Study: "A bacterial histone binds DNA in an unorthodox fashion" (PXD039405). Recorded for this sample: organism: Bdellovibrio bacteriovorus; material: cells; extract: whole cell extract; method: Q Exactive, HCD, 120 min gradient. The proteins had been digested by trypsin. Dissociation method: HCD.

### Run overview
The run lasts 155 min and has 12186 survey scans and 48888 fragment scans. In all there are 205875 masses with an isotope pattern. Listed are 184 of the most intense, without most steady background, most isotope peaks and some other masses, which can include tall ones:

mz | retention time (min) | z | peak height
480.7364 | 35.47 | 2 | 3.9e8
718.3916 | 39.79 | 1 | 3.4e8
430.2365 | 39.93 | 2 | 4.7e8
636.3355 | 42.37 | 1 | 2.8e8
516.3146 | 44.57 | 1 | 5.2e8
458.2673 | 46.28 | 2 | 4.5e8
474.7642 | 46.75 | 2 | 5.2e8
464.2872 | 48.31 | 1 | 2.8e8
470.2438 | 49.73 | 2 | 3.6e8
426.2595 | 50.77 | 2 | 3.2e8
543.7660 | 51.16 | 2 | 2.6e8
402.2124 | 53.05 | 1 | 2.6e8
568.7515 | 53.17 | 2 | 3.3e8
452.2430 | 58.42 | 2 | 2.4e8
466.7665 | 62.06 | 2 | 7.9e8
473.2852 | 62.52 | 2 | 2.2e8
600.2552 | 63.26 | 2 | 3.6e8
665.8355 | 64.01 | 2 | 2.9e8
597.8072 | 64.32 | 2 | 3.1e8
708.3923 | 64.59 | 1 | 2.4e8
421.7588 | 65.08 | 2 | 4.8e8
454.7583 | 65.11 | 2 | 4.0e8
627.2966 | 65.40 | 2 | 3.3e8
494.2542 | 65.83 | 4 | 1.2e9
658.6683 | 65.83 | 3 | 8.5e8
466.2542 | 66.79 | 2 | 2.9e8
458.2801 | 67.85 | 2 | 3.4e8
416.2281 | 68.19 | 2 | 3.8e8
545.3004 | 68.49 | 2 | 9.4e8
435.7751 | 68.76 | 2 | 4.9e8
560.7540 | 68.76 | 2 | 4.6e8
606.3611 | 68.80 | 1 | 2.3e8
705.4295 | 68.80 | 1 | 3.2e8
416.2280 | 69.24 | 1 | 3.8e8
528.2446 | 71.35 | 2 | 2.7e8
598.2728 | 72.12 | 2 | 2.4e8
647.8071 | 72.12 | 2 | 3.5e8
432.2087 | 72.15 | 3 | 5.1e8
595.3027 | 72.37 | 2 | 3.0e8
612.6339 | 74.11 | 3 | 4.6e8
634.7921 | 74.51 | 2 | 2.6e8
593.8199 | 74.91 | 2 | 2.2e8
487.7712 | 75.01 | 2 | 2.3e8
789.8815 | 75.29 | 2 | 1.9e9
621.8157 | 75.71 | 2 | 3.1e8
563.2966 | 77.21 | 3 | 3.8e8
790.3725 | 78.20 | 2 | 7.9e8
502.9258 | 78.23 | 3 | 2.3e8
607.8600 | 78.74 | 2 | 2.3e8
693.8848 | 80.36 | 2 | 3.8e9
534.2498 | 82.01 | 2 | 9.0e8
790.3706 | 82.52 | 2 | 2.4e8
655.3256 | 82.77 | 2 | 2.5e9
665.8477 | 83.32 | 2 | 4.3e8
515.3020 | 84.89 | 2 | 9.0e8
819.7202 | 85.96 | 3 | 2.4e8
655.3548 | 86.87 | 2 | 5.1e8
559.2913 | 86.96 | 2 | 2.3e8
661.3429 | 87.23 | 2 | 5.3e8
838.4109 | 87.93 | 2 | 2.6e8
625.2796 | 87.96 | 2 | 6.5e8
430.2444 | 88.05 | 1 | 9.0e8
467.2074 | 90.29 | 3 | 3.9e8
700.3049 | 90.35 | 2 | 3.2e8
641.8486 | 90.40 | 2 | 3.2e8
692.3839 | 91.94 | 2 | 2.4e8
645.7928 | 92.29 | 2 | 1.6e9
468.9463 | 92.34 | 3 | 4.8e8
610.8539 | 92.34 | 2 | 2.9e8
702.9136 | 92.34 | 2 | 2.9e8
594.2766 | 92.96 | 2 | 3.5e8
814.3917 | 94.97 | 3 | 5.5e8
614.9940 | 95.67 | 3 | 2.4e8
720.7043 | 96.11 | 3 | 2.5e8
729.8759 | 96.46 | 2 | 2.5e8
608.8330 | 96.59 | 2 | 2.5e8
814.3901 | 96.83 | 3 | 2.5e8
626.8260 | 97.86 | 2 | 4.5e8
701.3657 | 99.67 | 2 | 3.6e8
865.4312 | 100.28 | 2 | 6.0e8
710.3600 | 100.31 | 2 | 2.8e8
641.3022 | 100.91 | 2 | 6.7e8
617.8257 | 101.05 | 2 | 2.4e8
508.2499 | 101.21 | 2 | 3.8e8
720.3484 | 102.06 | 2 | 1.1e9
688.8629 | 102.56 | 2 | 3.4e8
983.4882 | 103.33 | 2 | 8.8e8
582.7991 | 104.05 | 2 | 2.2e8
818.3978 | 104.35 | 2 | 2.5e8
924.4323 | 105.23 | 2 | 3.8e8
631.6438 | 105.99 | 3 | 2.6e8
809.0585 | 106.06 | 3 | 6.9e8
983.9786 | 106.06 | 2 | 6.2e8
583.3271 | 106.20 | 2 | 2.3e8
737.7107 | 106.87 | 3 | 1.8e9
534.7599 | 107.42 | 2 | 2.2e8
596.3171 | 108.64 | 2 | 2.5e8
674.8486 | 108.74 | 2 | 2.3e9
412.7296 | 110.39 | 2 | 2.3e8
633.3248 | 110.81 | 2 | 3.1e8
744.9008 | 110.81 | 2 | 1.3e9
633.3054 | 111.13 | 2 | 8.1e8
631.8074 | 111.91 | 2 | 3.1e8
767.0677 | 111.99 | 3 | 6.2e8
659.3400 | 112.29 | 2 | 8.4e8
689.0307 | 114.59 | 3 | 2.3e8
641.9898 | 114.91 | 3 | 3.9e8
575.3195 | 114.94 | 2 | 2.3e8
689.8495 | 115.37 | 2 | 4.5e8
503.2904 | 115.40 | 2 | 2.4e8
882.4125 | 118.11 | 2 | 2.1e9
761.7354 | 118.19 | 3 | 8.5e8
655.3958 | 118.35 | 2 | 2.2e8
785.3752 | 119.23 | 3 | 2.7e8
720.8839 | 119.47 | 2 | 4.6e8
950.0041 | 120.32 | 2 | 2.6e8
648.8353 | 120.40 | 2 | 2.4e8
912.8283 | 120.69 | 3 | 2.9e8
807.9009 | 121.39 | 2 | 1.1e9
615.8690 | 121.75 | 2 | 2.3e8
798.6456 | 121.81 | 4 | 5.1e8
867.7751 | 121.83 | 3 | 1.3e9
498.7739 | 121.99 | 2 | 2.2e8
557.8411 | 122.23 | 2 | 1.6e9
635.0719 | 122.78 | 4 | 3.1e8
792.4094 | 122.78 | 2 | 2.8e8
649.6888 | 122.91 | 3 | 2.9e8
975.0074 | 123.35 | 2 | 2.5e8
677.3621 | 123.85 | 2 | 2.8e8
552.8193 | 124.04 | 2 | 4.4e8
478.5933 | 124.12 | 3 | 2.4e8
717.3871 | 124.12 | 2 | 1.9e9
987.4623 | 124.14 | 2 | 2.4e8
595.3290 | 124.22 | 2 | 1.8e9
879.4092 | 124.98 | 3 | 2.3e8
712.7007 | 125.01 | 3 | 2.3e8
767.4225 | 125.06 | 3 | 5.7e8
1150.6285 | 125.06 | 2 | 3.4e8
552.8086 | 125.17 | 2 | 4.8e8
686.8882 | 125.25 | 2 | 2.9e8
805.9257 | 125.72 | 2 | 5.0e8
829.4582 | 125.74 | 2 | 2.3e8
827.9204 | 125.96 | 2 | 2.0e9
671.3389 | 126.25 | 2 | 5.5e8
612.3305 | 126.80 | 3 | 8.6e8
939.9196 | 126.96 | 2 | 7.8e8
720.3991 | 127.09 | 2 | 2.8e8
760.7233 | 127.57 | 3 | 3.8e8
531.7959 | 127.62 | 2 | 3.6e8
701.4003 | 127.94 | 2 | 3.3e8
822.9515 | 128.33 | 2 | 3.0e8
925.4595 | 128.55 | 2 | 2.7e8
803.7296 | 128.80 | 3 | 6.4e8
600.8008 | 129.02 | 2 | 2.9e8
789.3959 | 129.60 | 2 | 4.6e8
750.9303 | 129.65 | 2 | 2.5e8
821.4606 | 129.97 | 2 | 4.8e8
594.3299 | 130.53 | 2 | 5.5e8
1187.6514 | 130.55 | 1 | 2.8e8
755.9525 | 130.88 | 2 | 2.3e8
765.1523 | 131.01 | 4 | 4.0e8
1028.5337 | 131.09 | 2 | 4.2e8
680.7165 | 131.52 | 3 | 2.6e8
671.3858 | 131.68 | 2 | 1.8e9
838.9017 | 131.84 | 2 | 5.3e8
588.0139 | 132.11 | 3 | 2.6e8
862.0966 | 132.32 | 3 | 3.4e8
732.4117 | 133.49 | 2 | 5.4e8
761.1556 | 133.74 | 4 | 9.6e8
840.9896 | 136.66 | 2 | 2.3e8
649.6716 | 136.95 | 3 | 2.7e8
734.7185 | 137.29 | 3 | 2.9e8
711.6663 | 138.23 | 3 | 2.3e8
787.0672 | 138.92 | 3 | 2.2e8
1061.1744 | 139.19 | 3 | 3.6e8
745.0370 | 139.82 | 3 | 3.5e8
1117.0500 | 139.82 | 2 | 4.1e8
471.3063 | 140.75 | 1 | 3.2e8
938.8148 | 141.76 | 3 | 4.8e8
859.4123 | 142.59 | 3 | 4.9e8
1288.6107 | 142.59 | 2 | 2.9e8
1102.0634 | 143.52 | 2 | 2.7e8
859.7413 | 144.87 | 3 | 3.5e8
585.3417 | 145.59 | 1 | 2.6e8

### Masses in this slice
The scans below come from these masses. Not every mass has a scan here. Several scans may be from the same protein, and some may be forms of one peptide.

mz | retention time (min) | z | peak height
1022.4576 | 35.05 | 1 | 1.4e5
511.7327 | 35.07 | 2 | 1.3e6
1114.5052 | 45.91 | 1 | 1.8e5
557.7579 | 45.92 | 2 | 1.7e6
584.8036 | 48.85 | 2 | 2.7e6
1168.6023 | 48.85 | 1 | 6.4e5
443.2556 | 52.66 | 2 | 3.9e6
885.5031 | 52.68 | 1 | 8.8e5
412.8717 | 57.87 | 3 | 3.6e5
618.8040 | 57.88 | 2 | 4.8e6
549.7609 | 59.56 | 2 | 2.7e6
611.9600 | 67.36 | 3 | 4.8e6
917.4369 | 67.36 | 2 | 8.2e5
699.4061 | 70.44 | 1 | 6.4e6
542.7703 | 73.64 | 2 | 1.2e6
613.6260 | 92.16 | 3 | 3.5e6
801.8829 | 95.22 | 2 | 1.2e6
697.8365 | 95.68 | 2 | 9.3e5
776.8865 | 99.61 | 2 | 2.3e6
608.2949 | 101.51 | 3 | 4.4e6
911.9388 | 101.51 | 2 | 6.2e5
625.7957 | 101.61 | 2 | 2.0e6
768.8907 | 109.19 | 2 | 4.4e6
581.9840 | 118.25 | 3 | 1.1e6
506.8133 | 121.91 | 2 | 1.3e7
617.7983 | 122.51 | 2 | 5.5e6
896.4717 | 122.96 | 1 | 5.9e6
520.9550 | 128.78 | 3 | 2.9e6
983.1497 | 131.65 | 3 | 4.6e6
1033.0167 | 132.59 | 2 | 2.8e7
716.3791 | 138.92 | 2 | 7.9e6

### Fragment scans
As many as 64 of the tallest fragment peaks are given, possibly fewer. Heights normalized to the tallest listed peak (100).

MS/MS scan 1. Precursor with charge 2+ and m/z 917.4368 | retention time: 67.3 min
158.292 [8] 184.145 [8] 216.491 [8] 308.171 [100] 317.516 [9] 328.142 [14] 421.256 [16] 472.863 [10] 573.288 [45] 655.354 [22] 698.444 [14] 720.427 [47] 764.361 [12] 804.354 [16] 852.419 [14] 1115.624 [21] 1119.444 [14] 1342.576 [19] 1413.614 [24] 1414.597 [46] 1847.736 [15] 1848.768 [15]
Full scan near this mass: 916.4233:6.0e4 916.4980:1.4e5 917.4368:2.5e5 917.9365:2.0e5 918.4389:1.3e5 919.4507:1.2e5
Sequence: IGHIAYEEANYPEAEK (confidence 90%)
Source protein: Adventurous gliding motility protein U (agmU, Q6MMZ1)
Annotation: 308.171 b3 | 573.288 y5 | 1413.614 y12 | 655.354 b6 | 1342.576 y11 | 421.256 b4

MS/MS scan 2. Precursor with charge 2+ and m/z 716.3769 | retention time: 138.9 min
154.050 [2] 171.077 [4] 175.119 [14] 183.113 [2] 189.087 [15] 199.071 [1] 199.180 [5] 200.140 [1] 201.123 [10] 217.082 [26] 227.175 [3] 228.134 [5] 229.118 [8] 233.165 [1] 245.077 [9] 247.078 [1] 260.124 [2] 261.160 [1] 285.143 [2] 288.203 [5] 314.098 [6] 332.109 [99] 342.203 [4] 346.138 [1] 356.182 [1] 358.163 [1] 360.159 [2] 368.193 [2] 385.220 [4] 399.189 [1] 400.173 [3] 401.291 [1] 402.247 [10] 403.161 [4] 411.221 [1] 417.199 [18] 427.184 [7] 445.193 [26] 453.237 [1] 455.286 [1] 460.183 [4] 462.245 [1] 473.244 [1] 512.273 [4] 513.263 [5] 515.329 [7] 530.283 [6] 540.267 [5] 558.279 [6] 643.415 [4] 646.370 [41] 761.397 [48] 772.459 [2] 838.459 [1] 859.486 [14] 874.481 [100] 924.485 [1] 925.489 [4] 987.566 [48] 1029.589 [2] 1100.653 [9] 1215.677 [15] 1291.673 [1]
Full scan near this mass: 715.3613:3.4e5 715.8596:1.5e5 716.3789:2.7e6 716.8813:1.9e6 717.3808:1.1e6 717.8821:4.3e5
Sequence: SEDLILDMLNIR (confidence 99%)
Source protein: Adventurous gliding motility protein U (agmU, Q6MMZ1)
Annotation: 874.481 y7 | 332.109 b3 | 761.397 y6 | 987.566 y8 | 646.370 y5 | 217.082 b2 | 445.193 b4 | 417.199 a4 | 1215.677 y10 | 189.087 a2 | 175.119 y1 | 402.247 y3 | 201.123 int(DL-CO) | 1100.653 y9 | 245.077 int(ED) | 229.118 int(DL) | 515.329 y4 | 427.184 b4-H2O | 314.098 b3-H2O | 558.279 b5 | 530.283 a5 | 199.180 int(LI-CO) | 288.203 y2 | 540.267 b5-H2O | 228.134 int(LN) | 385.220 y3-NH3 | 342.203 int(DLI) | 227.175 int(LI) | 360.159 int(LDM) | 358.163 int(EDL) | 473.244 int(ILDM) | 455.286 int(DLIL) | 199.071 b2-H2O | 200.140 int(LN-CO)

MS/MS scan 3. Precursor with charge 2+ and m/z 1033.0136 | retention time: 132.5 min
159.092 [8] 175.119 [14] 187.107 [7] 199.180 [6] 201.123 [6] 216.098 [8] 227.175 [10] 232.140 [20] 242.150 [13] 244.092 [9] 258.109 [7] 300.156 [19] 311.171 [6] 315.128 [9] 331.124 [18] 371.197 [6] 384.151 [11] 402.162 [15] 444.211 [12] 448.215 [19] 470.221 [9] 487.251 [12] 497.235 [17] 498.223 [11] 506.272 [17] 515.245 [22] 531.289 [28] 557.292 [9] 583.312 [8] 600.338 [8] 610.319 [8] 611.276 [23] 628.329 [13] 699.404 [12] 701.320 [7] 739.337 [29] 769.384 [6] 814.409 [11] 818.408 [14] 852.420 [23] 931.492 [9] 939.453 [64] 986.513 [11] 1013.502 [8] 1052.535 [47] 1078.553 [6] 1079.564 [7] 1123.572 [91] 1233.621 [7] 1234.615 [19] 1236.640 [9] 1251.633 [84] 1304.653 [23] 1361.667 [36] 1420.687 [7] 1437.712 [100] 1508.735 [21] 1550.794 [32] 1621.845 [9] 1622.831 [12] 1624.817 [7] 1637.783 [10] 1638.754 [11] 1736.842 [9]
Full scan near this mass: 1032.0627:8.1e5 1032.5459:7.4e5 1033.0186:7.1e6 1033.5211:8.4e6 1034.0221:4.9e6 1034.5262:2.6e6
Sequence: LSQDALWQALSLQYSEGR (confidence 90%)
Source protein: Adventurous gliding motility protein U (agmU, Q6MMZ1)
Annotation: 1437.712 y12 | 1123.572 y10 | 1251.633 y11 | 939.453 y8 | 1052.535 y9 | 1550.794 y13 | 739.337 y6 | 852.420 y7 | 611.276 y5 | 515.245 b5 | 232.140 y2 | 448.215 y4 | 1234.615 y11-NH3 | 300.156 int(DAL) | 331.124 int(SQD) | 497.235 b5-H2O | 402.162 int(SQDA) | 175.119 y1 | 242.150 int(LQ) | 628.329 b6 | 444.211 b4 | 487.251 a5 | 814.409 b7 | 498.223 b5-NH3 | 1621.845 y14 | 244.092 int(QD) | 315.128 int(QDA) | 610.319 b6-H2O | 159.092 imm. W | 216.098 int(SQ) | 1013.502 b9 | 600.338 a6 | 1233.621 y11-H2O | 1420.687 y12-NH3 | 311.171 b3-H2O | 201.123 b2

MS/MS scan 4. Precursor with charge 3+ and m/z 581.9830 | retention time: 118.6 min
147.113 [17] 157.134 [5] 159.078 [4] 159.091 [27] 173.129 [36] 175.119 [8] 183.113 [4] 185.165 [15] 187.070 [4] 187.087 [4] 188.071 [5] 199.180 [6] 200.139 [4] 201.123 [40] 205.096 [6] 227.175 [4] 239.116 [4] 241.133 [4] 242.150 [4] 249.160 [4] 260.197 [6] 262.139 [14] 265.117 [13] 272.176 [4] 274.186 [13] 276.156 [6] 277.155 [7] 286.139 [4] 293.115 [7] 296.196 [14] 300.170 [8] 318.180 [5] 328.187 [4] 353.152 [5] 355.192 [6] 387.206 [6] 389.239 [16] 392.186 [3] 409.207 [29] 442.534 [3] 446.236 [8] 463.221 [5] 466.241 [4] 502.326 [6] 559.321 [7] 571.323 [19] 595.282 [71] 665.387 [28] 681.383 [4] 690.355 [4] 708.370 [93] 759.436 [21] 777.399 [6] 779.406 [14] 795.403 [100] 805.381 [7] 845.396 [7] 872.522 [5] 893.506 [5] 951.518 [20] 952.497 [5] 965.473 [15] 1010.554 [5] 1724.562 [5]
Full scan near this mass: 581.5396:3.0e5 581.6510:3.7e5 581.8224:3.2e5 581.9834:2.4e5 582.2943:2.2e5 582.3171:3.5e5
Sequence: NTHLELAADIYILEK selected as M+1 (confidence 85%); alternatively NTHLELAADIYLLEK selected as M+1 (confidence 15%)
Mass alone cannot separate the I and L versions.
Source protein: Adventurous gliding motility protein U (agmU, Q6MMZ1)
Annotation, assuming the first: 708.370 b6 | 595.282 b5 | 665.387 y5 | 147.113 y1 | 389.239 y3 | 965.473 b9 | 779.406 b7 | 276.156 y2 | 502.326 y4 | 893.506 y7 | 353.152 b3 | 463.221 int(ADIY) | 466.241 b4 | 690.355 b6-H2O

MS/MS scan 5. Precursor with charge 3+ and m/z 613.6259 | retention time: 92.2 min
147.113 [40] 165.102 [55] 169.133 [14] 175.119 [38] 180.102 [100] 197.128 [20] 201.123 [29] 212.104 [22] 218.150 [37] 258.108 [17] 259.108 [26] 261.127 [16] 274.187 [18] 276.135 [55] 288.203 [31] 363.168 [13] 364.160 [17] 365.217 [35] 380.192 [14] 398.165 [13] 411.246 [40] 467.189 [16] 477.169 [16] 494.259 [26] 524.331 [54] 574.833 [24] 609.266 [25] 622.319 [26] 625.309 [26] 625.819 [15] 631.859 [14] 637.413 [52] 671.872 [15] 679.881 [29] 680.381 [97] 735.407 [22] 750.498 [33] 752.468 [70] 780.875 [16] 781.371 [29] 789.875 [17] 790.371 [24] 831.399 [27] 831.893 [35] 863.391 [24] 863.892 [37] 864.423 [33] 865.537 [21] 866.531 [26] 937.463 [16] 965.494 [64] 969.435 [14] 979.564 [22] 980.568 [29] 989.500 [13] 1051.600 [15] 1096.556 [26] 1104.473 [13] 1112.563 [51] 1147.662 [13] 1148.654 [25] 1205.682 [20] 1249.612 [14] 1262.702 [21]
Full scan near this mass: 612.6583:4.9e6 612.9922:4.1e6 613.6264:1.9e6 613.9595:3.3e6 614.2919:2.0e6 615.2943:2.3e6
Sequence: IM(ox)EEAHFTEIQEFAK (confidence 99%)
Source protein: Adventurous gliding motility protein U (agmU, Q6MMZ1)
Annotation: 965.494 y8 | 1112.563 y9 | 147.113 y1 | 863.892 y14^2 M+1 | 218.150 y2 | 365.217 y3 | 831.893 y14-CH4SO^2 M+1 | 781.371 y13-NH3^2 | 201.123 y2-NH3 | 831.399 y14-CH4SO^2 | 622.319 y5 | 625.309 y10^2 | 494.259 y4 | 790.371 y13^2 M+1 | 863.391 y14^2 | 735.407 y6 | 197.128 b2-CH4SO | 364.160 b6^2 | 789.875 y13^2 | 261.127 b2 | 467.189 int(EEAH) | 780.875 y13-H2O^2 | 1249.612 y10 | 1104.473 b9
Likely interfering peptide: FQSNPGGPANDIILHVR, 3+, precursor 612.32. Ions: 175.119 y1 | 274.187 y2 | 276.135 b2 | 363.168 b3 | 411.246 y3 | 524.331 y4 | 637.413 y5 | 750.498 y6 | 979.564 y8 | 1147.662 y10

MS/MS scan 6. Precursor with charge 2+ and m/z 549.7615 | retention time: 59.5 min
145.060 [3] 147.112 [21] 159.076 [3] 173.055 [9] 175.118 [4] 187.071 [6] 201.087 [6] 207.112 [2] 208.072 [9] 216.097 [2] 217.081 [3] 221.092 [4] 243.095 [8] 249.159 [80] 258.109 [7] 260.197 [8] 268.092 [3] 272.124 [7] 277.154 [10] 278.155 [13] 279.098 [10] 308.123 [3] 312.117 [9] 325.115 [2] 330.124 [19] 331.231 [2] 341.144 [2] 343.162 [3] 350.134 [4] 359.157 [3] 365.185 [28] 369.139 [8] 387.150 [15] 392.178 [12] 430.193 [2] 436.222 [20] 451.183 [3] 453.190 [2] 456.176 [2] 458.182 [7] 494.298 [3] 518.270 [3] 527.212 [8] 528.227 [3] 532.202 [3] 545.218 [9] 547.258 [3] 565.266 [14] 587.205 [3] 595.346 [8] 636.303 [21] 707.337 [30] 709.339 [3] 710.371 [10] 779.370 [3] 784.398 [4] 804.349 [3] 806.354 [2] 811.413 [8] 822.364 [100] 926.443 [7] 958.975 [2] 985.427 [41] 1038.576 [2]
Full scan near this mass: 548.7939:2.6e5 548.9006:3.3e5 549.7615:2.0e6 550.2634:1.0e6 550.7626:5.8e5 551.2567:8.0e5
Sequence: IYDAAEASMK (confidence 99%)
Source protein: Adventurous gliding motility protein U (agmU, Q6MMZ1)
Annotation: 822.364 y8 | 249.159 a2 | 985.427 y9 | 707.337 y7 | 365.185 y3 | 636.303 y6 | 147.112 y1 | 436.222 y4 | 387.150 int(DAAE) | 565.266 y5 | 278.155 y2 | 392.178 b3 | 279.098 int(YD) | 277.154 b2 | 272.124 int(AAE) | 258.109 int(DAA) | 201.087 int(AE) | 187.071 int(DA) | 350.134 int(YDA) | 159.076 int(AS) | 359.157 int(AEAS) | 547.258 y5-H2O | 343.162 int(AAEA) | 804.349 y8-H2O

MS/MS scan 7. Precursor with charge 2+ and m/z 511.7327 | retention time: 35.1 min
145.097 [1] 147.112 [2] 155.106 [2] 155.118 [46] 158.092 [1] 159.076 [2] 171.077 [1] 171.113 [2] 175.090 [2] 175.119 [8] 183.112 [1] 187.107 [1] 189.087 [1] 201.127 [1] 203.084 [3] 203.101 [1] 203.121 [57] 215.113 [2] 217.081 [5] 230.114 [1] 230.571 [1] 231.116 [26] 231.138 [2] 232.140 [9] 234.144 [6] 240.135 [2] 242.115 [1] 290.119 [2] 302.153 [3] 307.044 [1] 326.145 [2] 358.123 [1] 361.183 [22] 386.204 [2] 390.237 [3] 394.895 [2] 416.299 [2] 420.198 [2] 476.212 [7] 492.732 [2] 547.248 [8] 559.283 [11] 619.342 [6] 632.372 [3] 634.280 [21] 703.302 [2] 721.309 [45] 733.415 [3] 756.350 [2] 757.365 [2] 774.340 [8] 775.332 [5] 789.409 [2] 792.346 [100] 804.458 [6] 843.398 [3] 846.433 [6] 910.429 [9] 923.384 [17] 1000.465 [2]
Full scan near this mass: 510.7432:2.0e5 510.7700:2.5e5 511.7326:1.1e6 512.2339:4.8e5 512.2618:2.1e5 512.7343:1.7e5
Sequence: VMASSADEGR (confidence 99%)
Source protein: Adventurous gliding motility protein U (agmU, Q6MMZ1)
Annotation: 792.346 y8 | 203.121 a2 | 721.309 y7 | 231.116 b2 | 361.183 y3 | 634.280 y6 | 923.384 y9 | 232.140 y2 | 175.119 y1 | 774.340 y8-H2O | 547.248 b6 | 476.212 b5 | 302.153 b3 | 203.084 int(MA) | 175.090 int(MA-CO) | 703.302 y7-H2O | 159.076 int(AS) | 215.113 y2-NH3 | 158.092 y1-NH3

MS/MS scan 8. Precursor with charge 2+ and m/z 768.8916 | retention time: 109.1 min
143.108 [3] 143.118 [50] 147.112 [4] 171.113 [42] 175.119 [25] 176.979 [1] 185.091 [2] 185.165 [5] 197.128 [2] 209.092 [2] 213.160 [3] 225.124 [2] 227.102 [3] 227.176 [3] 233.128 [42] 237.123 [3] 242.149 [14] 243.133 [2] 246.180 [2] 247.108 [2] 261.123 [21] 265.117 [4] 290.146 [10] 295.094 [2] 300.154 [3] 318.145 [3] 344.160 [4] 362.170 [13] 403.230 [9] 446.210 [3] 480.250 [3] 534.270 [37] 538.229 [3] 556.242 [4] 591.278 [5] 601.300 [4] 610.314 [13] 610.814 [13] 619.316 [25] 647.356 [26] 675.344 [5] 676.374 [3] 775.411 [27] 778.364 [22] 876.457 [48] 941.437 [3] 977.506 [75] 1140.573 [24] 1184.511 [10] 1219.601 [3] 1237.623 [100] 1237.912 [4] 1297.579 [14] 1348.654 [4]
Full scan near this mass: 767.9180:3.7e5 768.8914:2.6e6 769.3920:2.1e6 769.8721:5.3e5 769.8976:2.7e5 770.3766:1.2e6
Sequence: GLEPYTTQIMIDR (confidence 99%)
Source protein: Adventurous gliding motility protein U (agmU, Q6MMZ1)
Annotation: 1237.623 y10 | 977.506 y8 | 143.118 a2 | 876.457 y7 | 171.113 b2 | 233.128 int(PY-CO) | 534.270 y4 | 775.411 y6 | 647.356 y5 | 175.119 y1 | 619.316 y10^2 | 1140.573 y9 | 261.123 int(PY) | 242.149 int(QI) | 610.814 y10-H2O^2 M+1 | 610.314 y10-H2O^2 | 362.170 int(PYT) | 290.146 y2 | 403.230 y3 | 591.278 int(PYTTQ) | 265.117 int(YT) | 1348.654 y11-H2O | 344.160 int(PYT-H2O) | 227.102 int(EP) | 480.250 y8-H2O^2 | 237.123 int(YT-CO) | 300.154 b3 | 225.124 int(LE-H2O) | 243.133 int(LE) | 209.092 int(EP-H2O) | 247.108 int(YT-H2O)

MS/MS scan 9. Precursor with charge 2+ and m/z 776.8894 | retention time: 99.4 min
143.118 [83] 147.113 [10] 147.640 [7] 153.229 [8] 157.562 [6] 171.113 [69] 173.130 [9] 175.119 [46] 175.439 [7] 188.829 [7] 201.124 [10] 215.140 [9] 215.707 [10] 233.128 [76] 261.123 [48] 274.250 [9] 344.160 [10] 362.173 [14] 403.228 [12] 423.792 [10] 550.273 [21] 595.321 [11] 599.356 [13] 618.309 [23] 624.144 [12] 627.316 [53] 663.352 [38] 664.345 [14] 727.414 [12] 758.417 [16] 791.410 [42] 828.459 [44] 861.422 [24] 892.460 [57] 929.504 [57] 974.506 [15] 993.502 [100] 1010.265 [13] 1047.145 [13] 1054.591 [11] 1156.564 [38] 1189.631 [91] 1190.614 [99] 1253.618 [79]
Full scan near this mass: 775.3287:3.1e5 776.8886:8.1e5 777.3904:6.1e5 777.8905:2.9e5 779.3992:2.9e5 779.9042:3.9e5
Compared with scan 8, this peptide measures about 16.00 Da heavier. Shared peaks include scan 8's b2, y1 and y3. Shifted by that mass: scan 8's y4 to 550.273, y5 to 663.352, y6 to 791.410, y7 to 892.460, y8 to 993.502.
Sequence: GLEPYTTQIM(ox)IDR (confidence 99%)
Source protein: Adventurous gliding motility protein U (agmU, Q6MMZ1)
Annotation: 993.502 y8 | 143.118 a2 | 1253.618 y10 | 233.128 int(PY-CO) | 171.113 b2 | 929.504 y8-CH4SO | 892.460 y7 | 627.316 y10^2 | 261.123 int(PY) | 175.119 y1 | 828.459 y7-CH4SO | 791.410 y6 | 663.352 y5 | 1156.564 y9 | 618.309 y10-H2O^2 | 550.273 y4 | 362.173 int(PYT) | 727.414 y6-CH4SO | 403.228 y3 | 344.160 int(PYT-H2O)

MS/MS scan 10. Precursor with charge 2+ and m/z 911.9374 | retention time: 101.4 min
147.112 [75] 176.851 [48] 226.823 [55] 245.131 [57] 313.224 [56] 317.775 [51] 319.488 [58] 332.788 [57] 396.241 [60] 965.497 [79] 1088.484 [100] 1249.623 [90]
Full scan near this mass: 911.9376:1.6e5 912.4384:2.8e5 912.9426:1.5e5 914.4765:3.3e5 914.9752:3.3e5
Relative to scan 5, the neutral mass is about 16.00 Da lighter. Recurring here: that scan's y1, y8 and y10. Shifted by that mass: scan 5's b2 to 245.131, b9 to 1088.484.
Sequence: IMEEAHFTEIQEFAK (confidence 90%)
Source protein: Adventurous gliding motility protein U (agmU, Q6MMZ1)
Annotation: 1088.484 b9 | 1249.623 y10 | 965.497 y8 | 147.112 y1 | 245.131 b2

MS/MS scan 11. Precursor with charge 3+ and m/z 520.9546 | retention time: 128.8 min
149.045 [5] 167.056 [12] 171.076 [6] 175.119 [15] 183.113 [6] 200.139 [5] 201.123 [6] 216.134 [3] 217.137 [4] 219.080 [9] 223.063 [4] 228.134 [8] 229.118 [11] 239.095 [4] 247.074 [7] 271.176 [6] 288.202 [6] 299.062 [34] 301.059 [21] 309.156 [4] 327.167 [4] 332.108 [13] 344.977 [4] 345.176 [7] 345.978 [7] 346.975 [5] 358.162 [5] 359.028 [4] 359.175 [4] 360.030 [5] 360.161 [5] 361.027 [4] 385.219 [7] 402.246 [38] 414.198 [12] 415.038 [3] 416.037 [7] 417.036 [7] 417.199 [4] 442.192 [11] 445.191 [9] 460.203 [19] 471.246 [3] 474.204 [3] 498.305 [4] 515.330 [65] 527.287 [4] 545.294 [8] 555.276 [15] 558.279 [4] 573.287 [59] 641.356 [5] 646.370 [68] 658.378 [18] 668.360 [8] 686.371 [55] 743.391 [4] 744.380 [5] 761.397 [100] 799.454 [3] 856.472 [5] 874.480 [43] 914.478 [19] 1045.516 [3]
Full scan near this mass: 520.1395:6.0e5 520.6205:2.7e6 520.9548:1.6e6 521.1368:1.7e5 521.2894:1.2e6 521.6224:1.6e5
Sequence: KSEDLILDMLNIR selected as M+1 (confidence 99%)
Source protein: Adventurous gliding motility protein U (agmU, Q6MMZ1)
Annotation: 761.397 y6 | 646.370 y5 | 515.330 y4 | 573.287 b5 | 686.371 b6 | 874.480 y7 | 402.246 y3 | 460.203 b4 | 914.478 b8 | 658.378 a6 | 555.276 b5-H2O | 175.119 y1 | 332.108 int(SED) | 229.118 int(DL) | 442.192 b4-H2O | 445.191 int(SEDL) | 219.080 int(DM-CO) | 668.360 b6-H2O | 545.294 a5 | 228.134 int(LN) | 345.176 b3 | 247.074 int(DM) | 385.219 y3-NH3 | 288.202 y2 | 271.176 y2-NH3 | 201.123 int(DL-CO) | 200.139 int(LN-CO) | 856.472 y7-H2O | 360.161 int(LDM) | 358.162 int(EDL) | 327.167 b3-H2O | 359.175 int(MLN) | 743.391 y6-H2O | 498.305 y4-NH3 | 799.454 b7 | 474.204 int(DMLN) | 1045.516 b9 | 471.246 int(EDLI) | 216.134 b2

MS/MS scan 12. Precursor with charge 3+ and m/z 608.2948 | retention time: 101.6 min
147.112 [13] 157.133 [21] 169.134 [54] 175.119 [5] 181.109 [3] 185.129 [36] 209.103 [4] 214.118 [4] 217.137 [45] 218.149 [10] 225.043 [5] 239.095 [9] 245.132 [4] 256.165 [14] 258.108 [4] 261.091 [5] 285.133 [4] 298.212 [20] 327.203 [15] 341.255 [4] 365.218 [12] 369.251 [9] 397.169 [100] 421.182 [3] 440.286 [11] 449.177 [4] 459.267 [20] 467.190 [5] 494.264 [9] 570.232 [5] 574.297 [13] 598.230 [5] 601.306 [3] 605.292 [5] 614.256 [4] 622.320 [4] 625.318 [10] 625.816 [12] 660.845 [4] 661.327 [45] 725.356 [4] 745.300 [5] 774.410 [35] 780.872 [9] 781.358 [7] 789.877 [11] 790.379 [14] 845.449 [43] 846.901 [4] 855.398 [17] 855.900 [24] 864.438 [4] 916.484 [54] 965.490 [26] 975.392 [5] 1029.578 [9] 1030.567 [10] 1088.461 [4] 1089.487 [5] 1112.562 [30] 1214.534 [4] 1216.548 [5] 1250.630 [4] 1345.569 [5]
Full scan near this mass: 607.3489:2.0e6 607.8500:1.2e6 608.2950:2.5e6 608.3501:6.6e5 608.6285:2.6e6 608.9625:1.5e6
The same neutral mass as scan 10, at another charge and at about the same time. The peaks in common include that scan's b2, b9, y1 and y8.
Sequence: IMEEAHFTEIQEFAK (confidence 99%)
Source protein: Adventurous gliding motility protein U (agmU, Q6MMZ1)
Annotation: 217.137 a2 | 1112.562 y9 | 965.490 y8 | 855.900 y14^2 M+1 | 855.398 y14^2 | 790.379 y13^2 M+1 | 147.112 y1 | 625.816 y10^2 M+1 | 365.218 y3 | 789.877 y13^2 | 218.149 y2 | 625.318 y10^2 | 494.264 y4 | 780.872 y13-H2O^2 | 781.358 y13-NH3^2 | 467.190 int(EEAH) | 605.292 y5-NH3 | 622.320 y5 | 864.438 y7 | 660.845 y11^2 | 725.356 y12^2 | 1088.461 b9 | 245.132 b2
Likely interfering peptide: ALIAALSDVNAR, 2+, precursor 607.35. Ions: 175.119 y1 | 185.129 b2 | 298.212 b3 | 369.251 b4 | 440.286 b5 | 459.267 y4 | 574.297 y5 | 661.327 y6 | 774.410 y7 | 845.449 y8 | 916.484 y9

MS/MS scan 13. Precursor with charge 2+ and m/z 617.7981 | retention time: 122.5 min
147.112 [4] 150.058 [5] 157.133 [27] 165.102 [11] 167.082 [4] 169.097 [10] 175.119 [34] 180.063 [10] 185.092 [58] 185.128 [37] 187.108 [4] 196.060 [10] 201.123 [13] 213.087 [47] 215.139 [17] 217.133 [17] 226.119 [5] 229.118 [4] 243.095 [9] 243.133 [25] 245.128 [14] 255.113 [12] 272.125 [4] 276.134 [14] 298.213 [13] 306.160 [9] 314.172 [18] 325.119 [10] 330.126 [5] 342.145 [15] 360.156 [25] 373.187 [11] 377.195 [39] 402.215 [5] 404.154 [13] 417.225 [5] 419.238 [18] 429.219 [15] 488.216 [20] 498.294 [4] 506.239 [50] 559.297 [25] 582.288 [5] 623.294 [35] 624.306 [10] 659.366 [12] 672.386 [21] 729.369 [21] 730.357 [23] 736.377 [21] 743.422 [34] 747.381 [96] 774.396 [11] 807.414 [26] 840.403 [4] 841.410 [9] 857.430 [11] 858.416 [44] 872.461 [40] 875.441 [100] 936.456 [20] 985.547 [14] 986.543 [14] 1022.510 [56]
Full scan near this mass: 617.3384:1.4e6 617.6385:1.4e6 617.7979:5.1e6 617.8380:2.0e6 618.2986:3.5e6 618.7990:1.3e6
Sequence: DPFQQLEAMR (confidence 99%)
Source protein: Adventurous gliding motility protein U (agmU, Q6MMZ1)
Annotation: 875.441 y7 | 747.381 y6 | 185.092 a2 | 1022.510 y8 | 506.239 y4 | 213.087 b2 | 377.195 y3 | 175.119 y1 | 360.156 b3 | 243.133 int(LE) | 730.357 y6-NH3 | 488.216 b4 | 314.172 int(LEA) | 215.139 int(LE-CO) | 217.133 int(PF-CO) | 342.145 b3-H2O | 429.219 y7-H2O^2 | 245.128 int(PF) | 276.134 int(FQ) | 373.187 int(PFQ) | 857.430 y7-H2O | 306.160 y2
Likely interfering peptide: ALLEALGM(ox)PFR, 2+, precursor 617.34. Ions: 185.128 b2 | 298.213 b3 | 419.238 y3 | 498.294 b5 | 623.294 y5 | 736.377 y6 | 807.414 y7 | 936.456 y8

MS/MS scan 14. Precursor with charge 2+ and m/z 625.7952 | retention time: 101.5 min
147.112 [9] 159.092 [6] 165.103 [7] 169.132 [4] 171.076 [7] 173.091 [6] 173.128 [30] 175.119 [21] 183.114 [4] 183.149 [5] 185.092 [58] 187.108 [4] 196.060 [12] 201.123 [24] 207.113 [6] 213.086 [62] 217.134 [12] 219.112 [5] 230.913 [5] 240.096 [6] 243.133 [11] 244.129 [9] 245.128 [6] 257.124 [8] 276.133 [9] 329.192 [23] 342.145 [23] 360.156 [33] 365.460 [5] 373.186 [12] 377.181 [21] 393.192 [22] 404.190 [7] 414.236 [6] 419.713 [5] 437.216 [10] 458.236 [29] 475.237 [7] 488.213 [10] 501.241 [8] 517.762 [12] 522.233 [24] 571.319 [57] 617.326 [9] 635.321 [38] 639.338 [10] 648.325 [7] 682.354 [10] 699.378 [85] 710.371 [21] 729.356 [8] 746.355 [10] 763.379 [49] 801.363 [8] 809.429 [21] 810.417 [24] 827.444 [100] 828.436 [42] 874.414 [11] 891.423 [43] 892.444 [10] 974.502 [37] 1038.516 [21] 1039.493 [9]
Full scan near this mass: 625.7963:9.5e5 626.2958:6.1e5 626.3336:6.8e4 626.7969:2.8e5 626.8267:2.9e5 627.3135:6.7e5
Relative to scan 13, this peptide measures about 15.99 Da heavier. Shared peaks include that scan's b2, b3, b4 and y1. Shifted by that mass: that scan's y3 to 393.192, y4 to 522.233, y6 to 763.379, y7 to 891.423.
Sequence: DPFQQLEAM(ox)R (confidence 99%)
Source protein: Adventurous gliding motility protein U (agmU, Q6MMZ1)
Annotation: 699.378 y6-CH4SO | 213.086 b2 | 185.092 a2 | 571.319 y5-CH4SO | 763.379 y6 | 891.423 y7 | 635.321 y5 | 974.502 y8-CH4SO | 360.156 b3 | 458.236 y4-CH4SO | 522.233 y4 | 329.192 y3-CH4SO | 342.145 b3-H2O | 393.192 y3 | 175.119 y1 | 373.186 y6-H2O^2 | 874.414 y7-NH3 | 746.355 y6-NH3 | 488.213 b4 | 437.216 y7-H2O^2 | 501.241 int(PFQQ) | 729.356 b6 | 404.190 int(FQQ)

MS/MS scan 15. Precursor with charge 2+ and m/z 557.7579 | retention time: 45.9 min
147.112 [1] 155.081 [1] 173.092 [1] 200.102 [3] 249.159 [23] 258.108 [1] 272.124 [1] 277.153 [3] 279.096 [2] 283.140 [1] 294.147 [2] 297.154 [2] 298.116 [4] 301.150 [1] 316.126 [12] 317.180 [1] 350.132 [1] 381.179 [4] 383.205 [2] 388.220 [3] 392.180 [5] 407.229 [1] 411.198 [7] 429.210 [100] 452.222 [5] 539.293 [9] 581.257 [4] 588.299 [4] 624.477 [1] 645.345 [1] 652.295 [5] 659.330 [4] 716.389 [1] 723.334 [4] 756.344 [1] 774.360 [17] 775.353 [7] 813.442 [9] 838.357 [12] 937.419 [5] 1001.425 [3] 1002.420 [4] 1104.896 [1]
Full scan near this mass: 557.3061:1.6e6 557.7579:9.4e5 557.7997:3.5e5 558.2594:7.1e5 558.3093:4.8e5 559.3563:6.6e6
Compared with scan 6, this peptide measures about 15.99 Da heavier. The peaks in common include scan 6's b2, b3 and y1. Shifted by that mass: that scan's y2 to 294.147, y3 to 381.179, y5 to 581.257, y6 to 652.295, y7 to 723.334.
Sequence: IYDAAEASM(ox)K (confidence 99%)
Source protein: Adventurous gliding motility protein U (agmU, Q6MMZ1)
Annotation: 249.159 a2 | 774.360 y8-CH4SO | 838.357 y8 | 937.419 y9-CH4SO | 392.180 b3 | 652.295 y6 | 581.257 y5 | 381.179 y3 | 659.330 y7-CH4SO | 1002.420 y9 M+1 | 588.299 y6-CH4SO | 723.334 y7 | 1001.425 y9 | 277.153 b2 | 388.220 y4-CH4SO | 294.147 y2 | 147.112 y1 | 317.180 y3-CH4SO | 350.132 int(YDA) | 258.108 int(DAA) | 272.124 int(AAE)

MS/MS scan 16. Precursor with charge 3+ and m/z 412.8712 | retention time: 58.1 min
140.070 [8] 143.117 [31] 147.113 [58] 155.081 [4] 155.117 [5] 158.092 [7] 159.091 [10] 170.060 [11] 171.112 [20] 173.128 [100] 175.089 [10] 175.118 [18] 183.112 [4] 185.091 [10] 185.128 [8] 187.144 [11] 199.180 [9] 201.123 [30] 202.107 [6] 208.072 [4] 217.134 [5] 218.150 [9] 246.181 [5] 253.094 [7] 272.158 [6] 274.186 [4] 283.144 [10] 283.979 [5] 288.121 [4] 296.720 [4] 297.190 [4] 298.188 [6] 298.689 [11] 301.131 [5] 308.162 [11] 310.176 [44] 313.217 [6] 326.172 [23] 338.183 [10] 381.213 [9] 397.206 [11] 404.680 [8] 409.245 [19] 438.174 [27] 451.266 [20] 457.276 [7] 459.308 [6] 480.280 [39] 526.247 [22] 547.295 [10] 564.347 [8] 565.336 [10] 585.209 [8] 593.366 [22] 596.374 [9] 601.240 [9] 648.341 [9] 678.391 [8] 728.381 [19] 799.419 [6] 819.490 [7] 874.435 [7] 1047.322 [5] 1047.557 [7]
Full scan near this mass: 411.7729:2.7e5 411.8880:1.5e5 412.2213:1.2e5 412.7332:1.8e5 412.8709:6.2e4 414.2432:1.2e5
Sequence: HDANYAALYAK (confidence 99%)
Source protein: Adventurous gliding motility protein U (agmU, Q6MMZ1)
Annotation: 147.113 y1 | 310.176 y6-NH3^2 | 201.123 y2-NH3 | 438.174 b4 | 565.336 y5 | 218.150 y2 | 381.213 y3 | 601.240 b5 | 253.094 b2

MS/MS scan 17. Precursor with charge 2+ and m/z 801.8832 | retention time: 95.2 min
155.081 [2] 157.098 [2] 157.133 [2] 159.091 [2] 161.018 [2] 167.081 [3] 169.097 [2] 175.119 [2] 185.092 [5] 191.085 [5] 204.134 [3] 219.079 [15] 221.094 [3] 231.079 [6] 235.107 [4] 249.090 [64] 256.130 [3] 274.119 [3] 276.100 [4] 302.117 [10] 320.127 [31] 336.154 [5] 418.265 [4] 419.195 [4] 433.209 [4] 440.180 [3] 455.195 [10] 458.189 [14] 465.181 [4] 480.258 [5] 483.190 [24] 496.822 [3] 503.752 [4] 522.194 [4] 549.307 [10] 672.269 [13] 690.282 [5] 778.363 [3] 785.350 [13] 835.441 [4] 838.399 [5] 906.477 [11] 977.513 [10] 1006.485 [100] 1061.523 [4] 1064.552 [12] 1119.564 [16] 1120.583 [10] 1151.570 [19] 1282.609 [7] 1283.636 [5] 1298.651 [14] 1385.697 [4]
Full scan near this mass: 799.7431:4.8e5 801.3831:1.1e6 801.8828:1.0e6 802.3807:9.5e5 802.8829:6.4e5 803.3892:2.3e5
Sequence: M(ox)TAYLPASSDMTIGK selected as M+1 (confidence 99%)
Source protein: Adventurous gliding motility protein U (agmU, Q6MMZ1)
Annotation: 1006.485 y10 | 249.090 b2 | 320.127 b3 | 483.190 b4 | 1119.564 y11 | 458.189 int(PASSD) | 549.307 y5 | 455.195 a4 | 302.117 b3-H2O | 231.079 b2-H2O | 838.399 y8 | 336.154 int(TAY) | 185.092 b2-CH4SO | 235.107 int(AY) | 418.265 y4 | 419.195 b4-CH4SO | 465.181 b4-H2O | 204.134 y2 | 256.130 b3-CH4SO | 221.094 a2 | 169.097 int(PA)

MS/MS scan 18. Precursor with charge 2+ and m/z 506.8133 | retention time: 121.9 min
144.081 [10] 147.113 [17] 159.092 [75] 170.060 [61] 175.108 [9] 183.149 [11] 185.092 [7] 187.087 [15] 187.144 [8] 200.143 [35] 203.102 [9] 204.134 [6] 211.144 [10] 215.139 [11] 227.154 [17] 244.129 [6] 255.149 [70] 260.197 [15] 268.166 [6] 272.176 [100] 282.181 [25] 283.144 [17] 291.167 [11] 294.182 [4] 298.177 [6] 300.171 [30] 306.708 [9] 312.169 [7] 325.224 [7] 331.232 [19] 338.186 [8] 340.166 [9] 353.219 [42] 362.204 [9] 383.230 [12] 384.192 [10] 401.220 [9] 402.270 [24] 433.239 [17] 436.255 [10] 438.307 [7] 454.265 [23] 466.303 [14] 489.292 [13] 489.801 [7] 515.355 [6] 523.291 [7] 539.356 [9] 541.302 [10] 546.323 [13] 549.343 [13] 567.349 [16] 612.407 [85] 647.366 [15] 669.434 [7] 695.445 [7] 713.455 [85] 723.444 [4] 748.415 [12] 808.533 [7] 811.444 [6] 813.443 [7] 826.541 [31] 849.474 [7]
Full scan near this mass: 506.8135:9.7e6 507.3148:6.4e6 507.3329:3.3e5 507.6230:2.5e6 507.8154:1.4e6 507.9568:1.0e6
Sequence: WLTPLAALK (confidence 99%)
Source protein: Adventurous gliding motility protein U (agmU, Q6MMZ1)
Annotation: 272.176 a2 | 612.407 y6 | 713.455 y7 | 159.092 imm. W | 353.219 int(PLAA) | 826.541 y8 | 300.171 b2 | 282.181 int(PLA) | 402.270 y4 | 331.232 y3 | 147.113 y1 | 260.197 y2 | 466.303 int(PLAAL) | 383.230 int(TPLA) | 183.149 int(PL-CO) | 215.139 int(LT) | 211.144 int(PL) | 401.220 b3 | 306.708 y6^2 | 187.144 int(LT-CO) | 808.533 y8-H2O | 695.445 y7-H2O | 515.355 y5
Likely interfering peptide: TTLTAAITTTLAASGK, 3+, precursor 507.62. Ions: 203.102 b2 | 204.134 y2 | 291.167 y3 | 362.204 y4 | 433.239 y5 | 546.323 y6 | 748.415 y8 | 849.474 y9

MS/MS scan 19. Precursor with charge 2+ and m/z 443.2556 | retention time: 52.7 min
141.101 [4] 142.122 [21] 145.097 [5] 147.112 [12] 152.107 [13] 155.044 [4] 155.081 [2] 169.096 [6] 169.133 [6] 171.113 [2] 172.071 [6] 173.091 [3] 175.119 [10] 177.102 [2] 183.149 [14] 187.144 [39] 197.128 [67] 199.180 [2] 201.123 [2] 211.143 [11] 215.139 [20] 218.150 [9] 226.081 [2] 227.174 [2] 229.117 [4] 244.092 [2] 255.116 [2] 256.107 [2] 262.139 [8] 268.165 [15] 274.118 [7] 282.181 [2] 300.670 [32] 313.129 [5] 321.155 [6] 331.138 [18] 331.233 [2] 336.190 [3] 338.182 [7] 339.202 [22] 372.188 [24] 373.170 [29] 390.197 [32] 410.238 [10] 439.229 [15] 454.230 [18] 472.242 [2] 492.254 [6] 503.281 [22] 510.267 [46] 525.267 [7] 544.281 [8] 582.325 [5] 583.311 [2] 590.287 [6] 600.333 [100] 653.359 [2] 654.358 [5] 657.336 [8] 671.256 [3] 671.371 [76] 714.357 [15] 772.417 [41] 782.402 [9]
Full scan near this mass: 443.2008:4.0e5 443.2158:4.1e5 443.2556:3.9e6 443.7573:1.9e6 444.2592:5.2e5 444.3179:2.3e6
Sequence: LTAPIQDK (confidence 99%)
Source protein: Adventurous gliding motility protein U (agmU, Q6MMZ1)
Annotation: 600.333 y5 | 671.371 y6 | 197.128 b2-H2O | 772.417 y7 | 187.144 a2 | 390.197 y3 | 300.670 y5^2 | 373.170 y3-NH3 | 372.188 y3-H2O | 503.281 y4 | 339.202 int(PIQ) | 215.139 b2 | 454.230 int(PIQD) | 268.165 b3-H2O | 183.149 int(PI-CO) | 147.112 y1 | 211.143 int(PI) | 410.238 int(APIQ) | 262.139 y2 | 169.096 int(AP) | 145.097 int(TA-CO) | 582.325 y5-H2O | 141.101 int(AP-CO) | 173.091 int(TA) | 336.190 y6^2 | 583.311 y5-NH3 | 653.359 y6-H2O | 282.181 int(API) | 244.092 int(QD) | 155.081 int(TA-H2O)
Likely interfering peptide: GNGFATYR, 2+, precursor 443.21. Ions: 172.071 b2 | 175.119 y1 | 338.182 y2 | 439.229 y3 | 510.267 y4 | 657.336 y5 | 714.357 y6

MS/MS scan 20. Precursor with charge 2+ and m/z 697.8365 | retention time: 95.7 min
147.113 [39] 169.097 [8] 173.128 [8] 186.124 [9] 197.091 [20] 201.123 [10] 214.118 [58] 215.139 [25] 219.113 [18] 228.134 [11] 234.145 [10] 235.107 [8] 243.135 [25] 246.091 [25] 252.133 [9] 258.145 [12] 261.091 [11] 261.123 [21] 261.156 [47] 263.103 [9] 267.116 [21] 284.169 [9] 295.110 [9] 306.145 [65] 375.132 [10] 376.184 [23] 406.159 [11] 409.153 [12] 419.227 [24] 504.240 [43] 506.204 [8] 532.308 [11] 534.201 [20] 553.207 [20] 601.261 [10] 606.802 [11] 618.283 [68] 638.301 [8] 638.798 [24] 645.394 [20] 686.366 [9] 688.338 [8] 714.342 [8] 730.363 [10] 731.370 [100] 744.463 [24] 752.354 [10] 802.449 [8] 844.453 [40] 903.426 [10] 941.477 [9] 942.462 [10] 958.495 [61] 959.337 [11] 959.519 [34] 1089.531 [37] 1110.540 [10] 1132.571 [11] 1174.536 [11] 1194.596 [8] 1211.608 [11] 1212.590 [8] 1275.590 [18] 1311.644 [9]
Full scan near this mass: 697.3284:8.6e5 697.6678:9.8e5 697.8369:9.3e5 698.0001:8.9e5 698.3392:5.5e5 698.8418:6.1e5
Sequence: AAYMNILNGADNK (confidence 90%)
Source protein: Adventurous gliding motility protein U (agmU, Q6MMZ1)
Annotation: 731.370 y7 | 618.283 y6 | 306.145 b3 | 958.495 y9 | 261.156 y2 | 504.240 y5 | 844.453 y8 | 147.113 y1 | 1089.531 y10 | 246.091 int(MN) | 376.184 y3 | 267.116 int(YM-CO) | 534.201 b5-NH3 | 409.153 int(YMN) | 228.134 int(NI) | 601.261 y6-NH3 | 295.110 int(YM) | 941.477 y9-NH3 | 235.107 int(AY) | 714.342 y7-NH3

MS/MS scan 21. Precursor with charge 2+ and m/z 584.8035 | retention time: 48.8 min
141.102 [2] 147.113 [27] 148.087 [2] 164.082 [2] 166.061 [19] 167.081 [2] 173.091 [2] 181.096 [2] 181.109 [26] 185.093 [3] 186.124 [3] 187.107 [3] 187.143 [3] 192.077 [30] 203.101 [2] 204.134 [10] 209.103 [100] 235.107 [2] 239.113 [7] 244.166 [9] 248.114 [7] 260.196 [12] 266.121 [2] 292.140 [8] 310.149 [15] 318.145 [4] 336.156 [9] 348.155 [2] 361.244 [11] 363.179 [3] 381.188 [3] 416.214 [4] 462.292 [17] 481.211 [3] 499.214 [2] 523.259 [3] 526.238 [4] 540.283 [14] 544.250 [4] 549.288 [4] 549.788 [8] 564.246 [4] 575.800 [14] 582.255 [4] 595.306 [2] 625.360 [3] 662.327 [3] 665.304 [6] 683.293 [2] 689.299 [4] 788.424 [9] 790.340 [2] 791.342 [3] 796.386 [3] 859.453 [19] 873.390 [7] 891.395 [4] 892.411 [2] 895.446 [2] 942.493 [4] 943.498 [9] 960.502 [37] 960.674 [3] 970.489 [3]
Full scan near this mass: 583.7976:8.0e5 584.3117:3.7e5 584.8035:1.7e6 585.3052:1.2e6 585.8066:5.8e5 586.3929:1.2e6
Sequence: AHTAYYTTLK (confidence 99%)
Source protein: Adventurous gliding motility protein U (agmU, Q6MMZ1)
Annotation: 209.103 b2 | 960.502 y8 | 147.113 y1 | 181.109 a2 | 859.453 y7 | 462.292 y4 | 310.149 b3 | 575.800 precursor-H2O^2 | 540.283 y9-H2O^2 | 260.196 y2 | 361.244 y3 | 788.424 y6 | 336.156 int(TAY) | 292.140 b3-H2O | 239.113 int(HT) | 318.145 int(TAY-H2O) | 544.250 b5 | 526.238 b5-H2O | 549.288 y9^2 | 942.493 y8-H2O | 689.299 b6-H2O | 891.395 b8-H2O | 363.179 b4-H2O | 381.188 b4 | 625.360 y5 | 185.093 int(TT-H2O) | 499.214 int(TAYY) | 173.091 int(TA) | 235.107 int(AY) | 203.101 int(TT)

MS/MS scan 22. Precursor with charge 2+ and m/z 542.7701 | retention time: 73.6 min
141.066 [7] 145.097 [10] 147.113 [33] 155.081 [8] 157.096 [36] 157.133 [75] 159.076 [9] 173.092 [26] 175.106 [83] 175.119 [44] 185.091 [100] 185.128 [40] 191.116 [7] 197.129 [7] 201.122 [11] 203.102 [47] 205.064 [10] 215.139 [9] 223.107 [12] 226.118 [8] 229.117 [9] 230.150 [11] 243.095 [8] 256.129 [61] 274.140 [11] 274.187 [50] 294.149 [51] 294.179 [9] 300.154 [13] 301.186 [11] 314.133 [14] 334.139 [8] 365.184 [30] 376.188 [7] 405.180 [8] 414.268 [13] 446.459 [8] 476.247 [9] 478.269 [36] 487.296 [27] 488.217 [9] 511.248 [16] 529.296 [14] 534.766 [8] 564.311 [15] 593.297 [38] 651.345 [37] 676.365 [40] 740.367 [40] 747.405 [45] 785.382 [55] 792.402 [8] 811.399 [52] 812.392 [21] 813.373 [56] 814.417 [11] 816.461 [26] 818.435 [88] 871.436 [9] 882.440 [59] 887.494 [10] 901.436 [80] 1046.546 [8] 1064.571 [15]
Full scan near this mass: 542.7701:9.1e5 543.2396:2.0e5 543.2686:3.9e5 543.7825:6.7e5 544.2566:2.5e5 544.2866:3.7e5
Sequence: TTAAFDLAM(ox)K (confidence 99%)
Source protein: Adventurous gliding motility protein U (agmU, Q6MMZ1)
Annotation: 185.091 b2-H2O | 818.435 y8-CH4SO | 175.106 a2 | 256.129 b3-H2O | 882.440 y8 | 811.399 y7 | 294.149 y2 | 203.102 b2 | 747.405 y7-CH4SO | 740.367 y6 | 676.365 y6-CH4SO | 593.297 y5 | 478.269 y4 | 147.113 y1 | 365.184 y3 | 529.296 y5-CH4SO | 414.268 y4-CH4SO | 300.154 int(DLA) | 274.140 b3 | 301.186 y3-CH4SO | 230.150 y2-CH4SO | 334.139 int(AFD) | 376.188 int(FDL)

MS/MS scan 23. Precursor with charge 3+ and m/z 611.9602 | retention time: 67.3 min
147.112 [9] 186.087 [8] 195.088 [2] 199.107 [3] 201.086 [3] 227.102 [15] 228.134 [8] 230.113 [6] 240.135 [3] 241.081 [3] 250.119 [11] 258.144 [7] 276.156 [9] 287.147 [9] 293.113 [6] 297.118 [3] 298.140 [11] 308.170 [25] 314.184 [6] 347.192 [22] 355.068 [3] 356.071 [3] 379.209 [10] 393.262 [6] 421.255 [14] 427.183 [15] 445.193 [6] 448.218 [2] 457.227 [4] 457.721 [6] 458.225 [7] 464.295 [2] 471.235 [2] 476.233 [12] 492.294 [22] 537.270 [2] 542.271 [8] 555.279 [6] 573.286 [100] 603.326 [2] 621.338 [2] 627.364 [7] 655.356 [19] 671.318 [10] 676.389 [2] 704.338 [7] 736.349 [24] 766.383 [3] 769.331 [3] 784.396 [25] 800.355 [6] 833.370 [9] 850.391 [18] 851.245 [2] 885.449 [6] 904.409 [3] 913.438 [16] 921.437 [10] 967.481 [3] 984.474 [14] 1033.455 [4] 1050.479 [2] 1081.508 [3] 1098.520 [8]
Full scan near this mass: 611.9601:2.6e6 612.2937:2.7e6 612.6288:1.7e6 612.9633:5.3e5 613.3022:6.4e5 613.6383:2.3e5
Same neutral mass as scan 1, at another charge and at about the same time. Shared peaks include that scan's b3, b4, b6 and y5.
Sequence: IGHIAYEEANYPEAEK (confidence 99%)
Source protein: Adventurous gliding motility protein U (agmU, Q6MMZ1)
Annotation: 573.286 y5 | 308.170 b3 | 784.396 b7 | 736.349 y6 | 492.294 b5 | 347.192 y3 | 655.356 b6 | 850.391 y7 | 913.438 b8 | 427.183 int(PEAE) | 227.102 int(PE) | 984.474 b9 | 421.255 b4 | 476.233 y4 | 298.140 int(PEA) | 379.209 int(GHIA) | 921.437 y8 | 833.370 y7-NH3 | 276.156 y2 | 147.112 y1 | 287.147 y5^2 | 1098.520 b10 | 186.087 int(AN) | 258.144 y2-H2O | 458.225 y4-H2O | 627.364 a6 | 393.262 a4 | 555.279 y5-H2O | 885.449 a8 | 293.113 int(YE) | 457.227 b8^2 | 1033.455 y9-NH3 | 904.409 y8-NH3 | 199.107 int(PE-CO) | 201.086 int(EA) | 766.383 b7-H2O | 195.088 int(GH) | 448.218 b8-H2O^2 | 1050.479 y9 | 464.295 a5

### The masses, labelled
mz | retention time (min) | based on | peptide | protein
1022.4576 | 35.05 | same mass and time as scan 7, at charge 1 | VMASSADEGR | agmU
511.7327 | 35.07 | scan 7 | VMASSADEGR | agmU
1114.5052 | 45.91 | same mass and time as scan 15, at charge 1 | IYDAAEASM(ox)K | agmU
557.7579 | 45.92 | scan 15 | IYDAAEASM(ox)K | agmU
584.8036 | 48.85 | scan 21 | AHTAYYTTLK | agmU
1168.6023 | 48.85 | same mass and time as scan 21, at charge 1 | AHTAYYTTLK | agmU
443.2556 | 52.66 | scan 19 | LTAPIQDK | agmU
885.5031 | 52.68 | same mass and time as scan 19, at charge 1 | LTAPIQDK | agmU
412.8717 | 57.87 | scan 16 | HDANYAALYAK | agmU
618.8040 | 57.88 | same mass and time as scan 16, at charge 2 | HDANYAALYAK | agmU
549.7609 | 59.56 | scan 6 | IYDAAEASMK | agmU
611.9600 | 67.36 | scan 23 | IGHIAYEEANYPEAEK | agmU
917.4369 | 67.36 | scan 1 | IGHIAYEEANYPEAEK | agmU
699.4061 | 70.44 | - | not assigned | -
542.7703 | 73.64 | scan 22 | TTAAFDLAM(ox)K | agmU
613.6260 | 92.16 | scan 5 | IM(ox)EEAHFTEIQEFAK | agmU
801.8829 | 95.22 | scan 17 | M(ox)TAYLPASSDMTIGK selected as M+1 | agmU
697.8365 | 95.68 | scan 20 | AAYMNILNGADNK | agmU
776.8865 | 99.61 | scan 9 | GLEPYTTQIM(ox)IDR | agmU
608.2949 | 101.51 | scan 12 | IMEEAHFTEIQEFAK | agmU
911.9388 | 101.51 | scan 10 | IMEEAHFTEIQEFAK | agmU
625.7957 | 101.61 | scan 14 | DPFQQLEAM(ox)R | agmU
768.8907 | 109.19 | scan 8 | GLEPYTTQIMIDR | agmU
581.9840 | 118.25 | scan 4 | NTHLELAADIYILEK selected as M+1 | agmU
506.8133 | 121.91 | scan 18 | WLTPLAALK | agmU
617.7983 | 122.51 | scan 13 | DPFQQLEAMR | agmU
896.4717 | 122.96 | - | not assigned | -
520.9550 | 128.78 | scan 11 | KSEDLILDMLNIR selected as M+1 | agmU
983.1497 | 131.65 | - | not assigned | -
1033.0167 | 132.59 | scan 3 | LSQDALWQALSLQYSEGR | agmU
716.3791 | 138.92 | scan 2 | SEDLILDMLNIR | agmU

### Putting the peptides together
- Scans 1, 2, 3, 4, 5, 6, 7, 8, 9, 10, 11, 12, 13, 14, 15, 16, 17, 18, 19, 20, 21, 22 and 23: 17 peptides of Adventurous gliding motility protein U (agmU, Q6MMZ1). These scans cover residues 470-480, 520-544, 554-566, 579-588, 595-609, 632-659, 706-720, 727-739, 772-784, 794-803, 855-864, 868-877, 914-921 and 967-981 of its 1237 residues.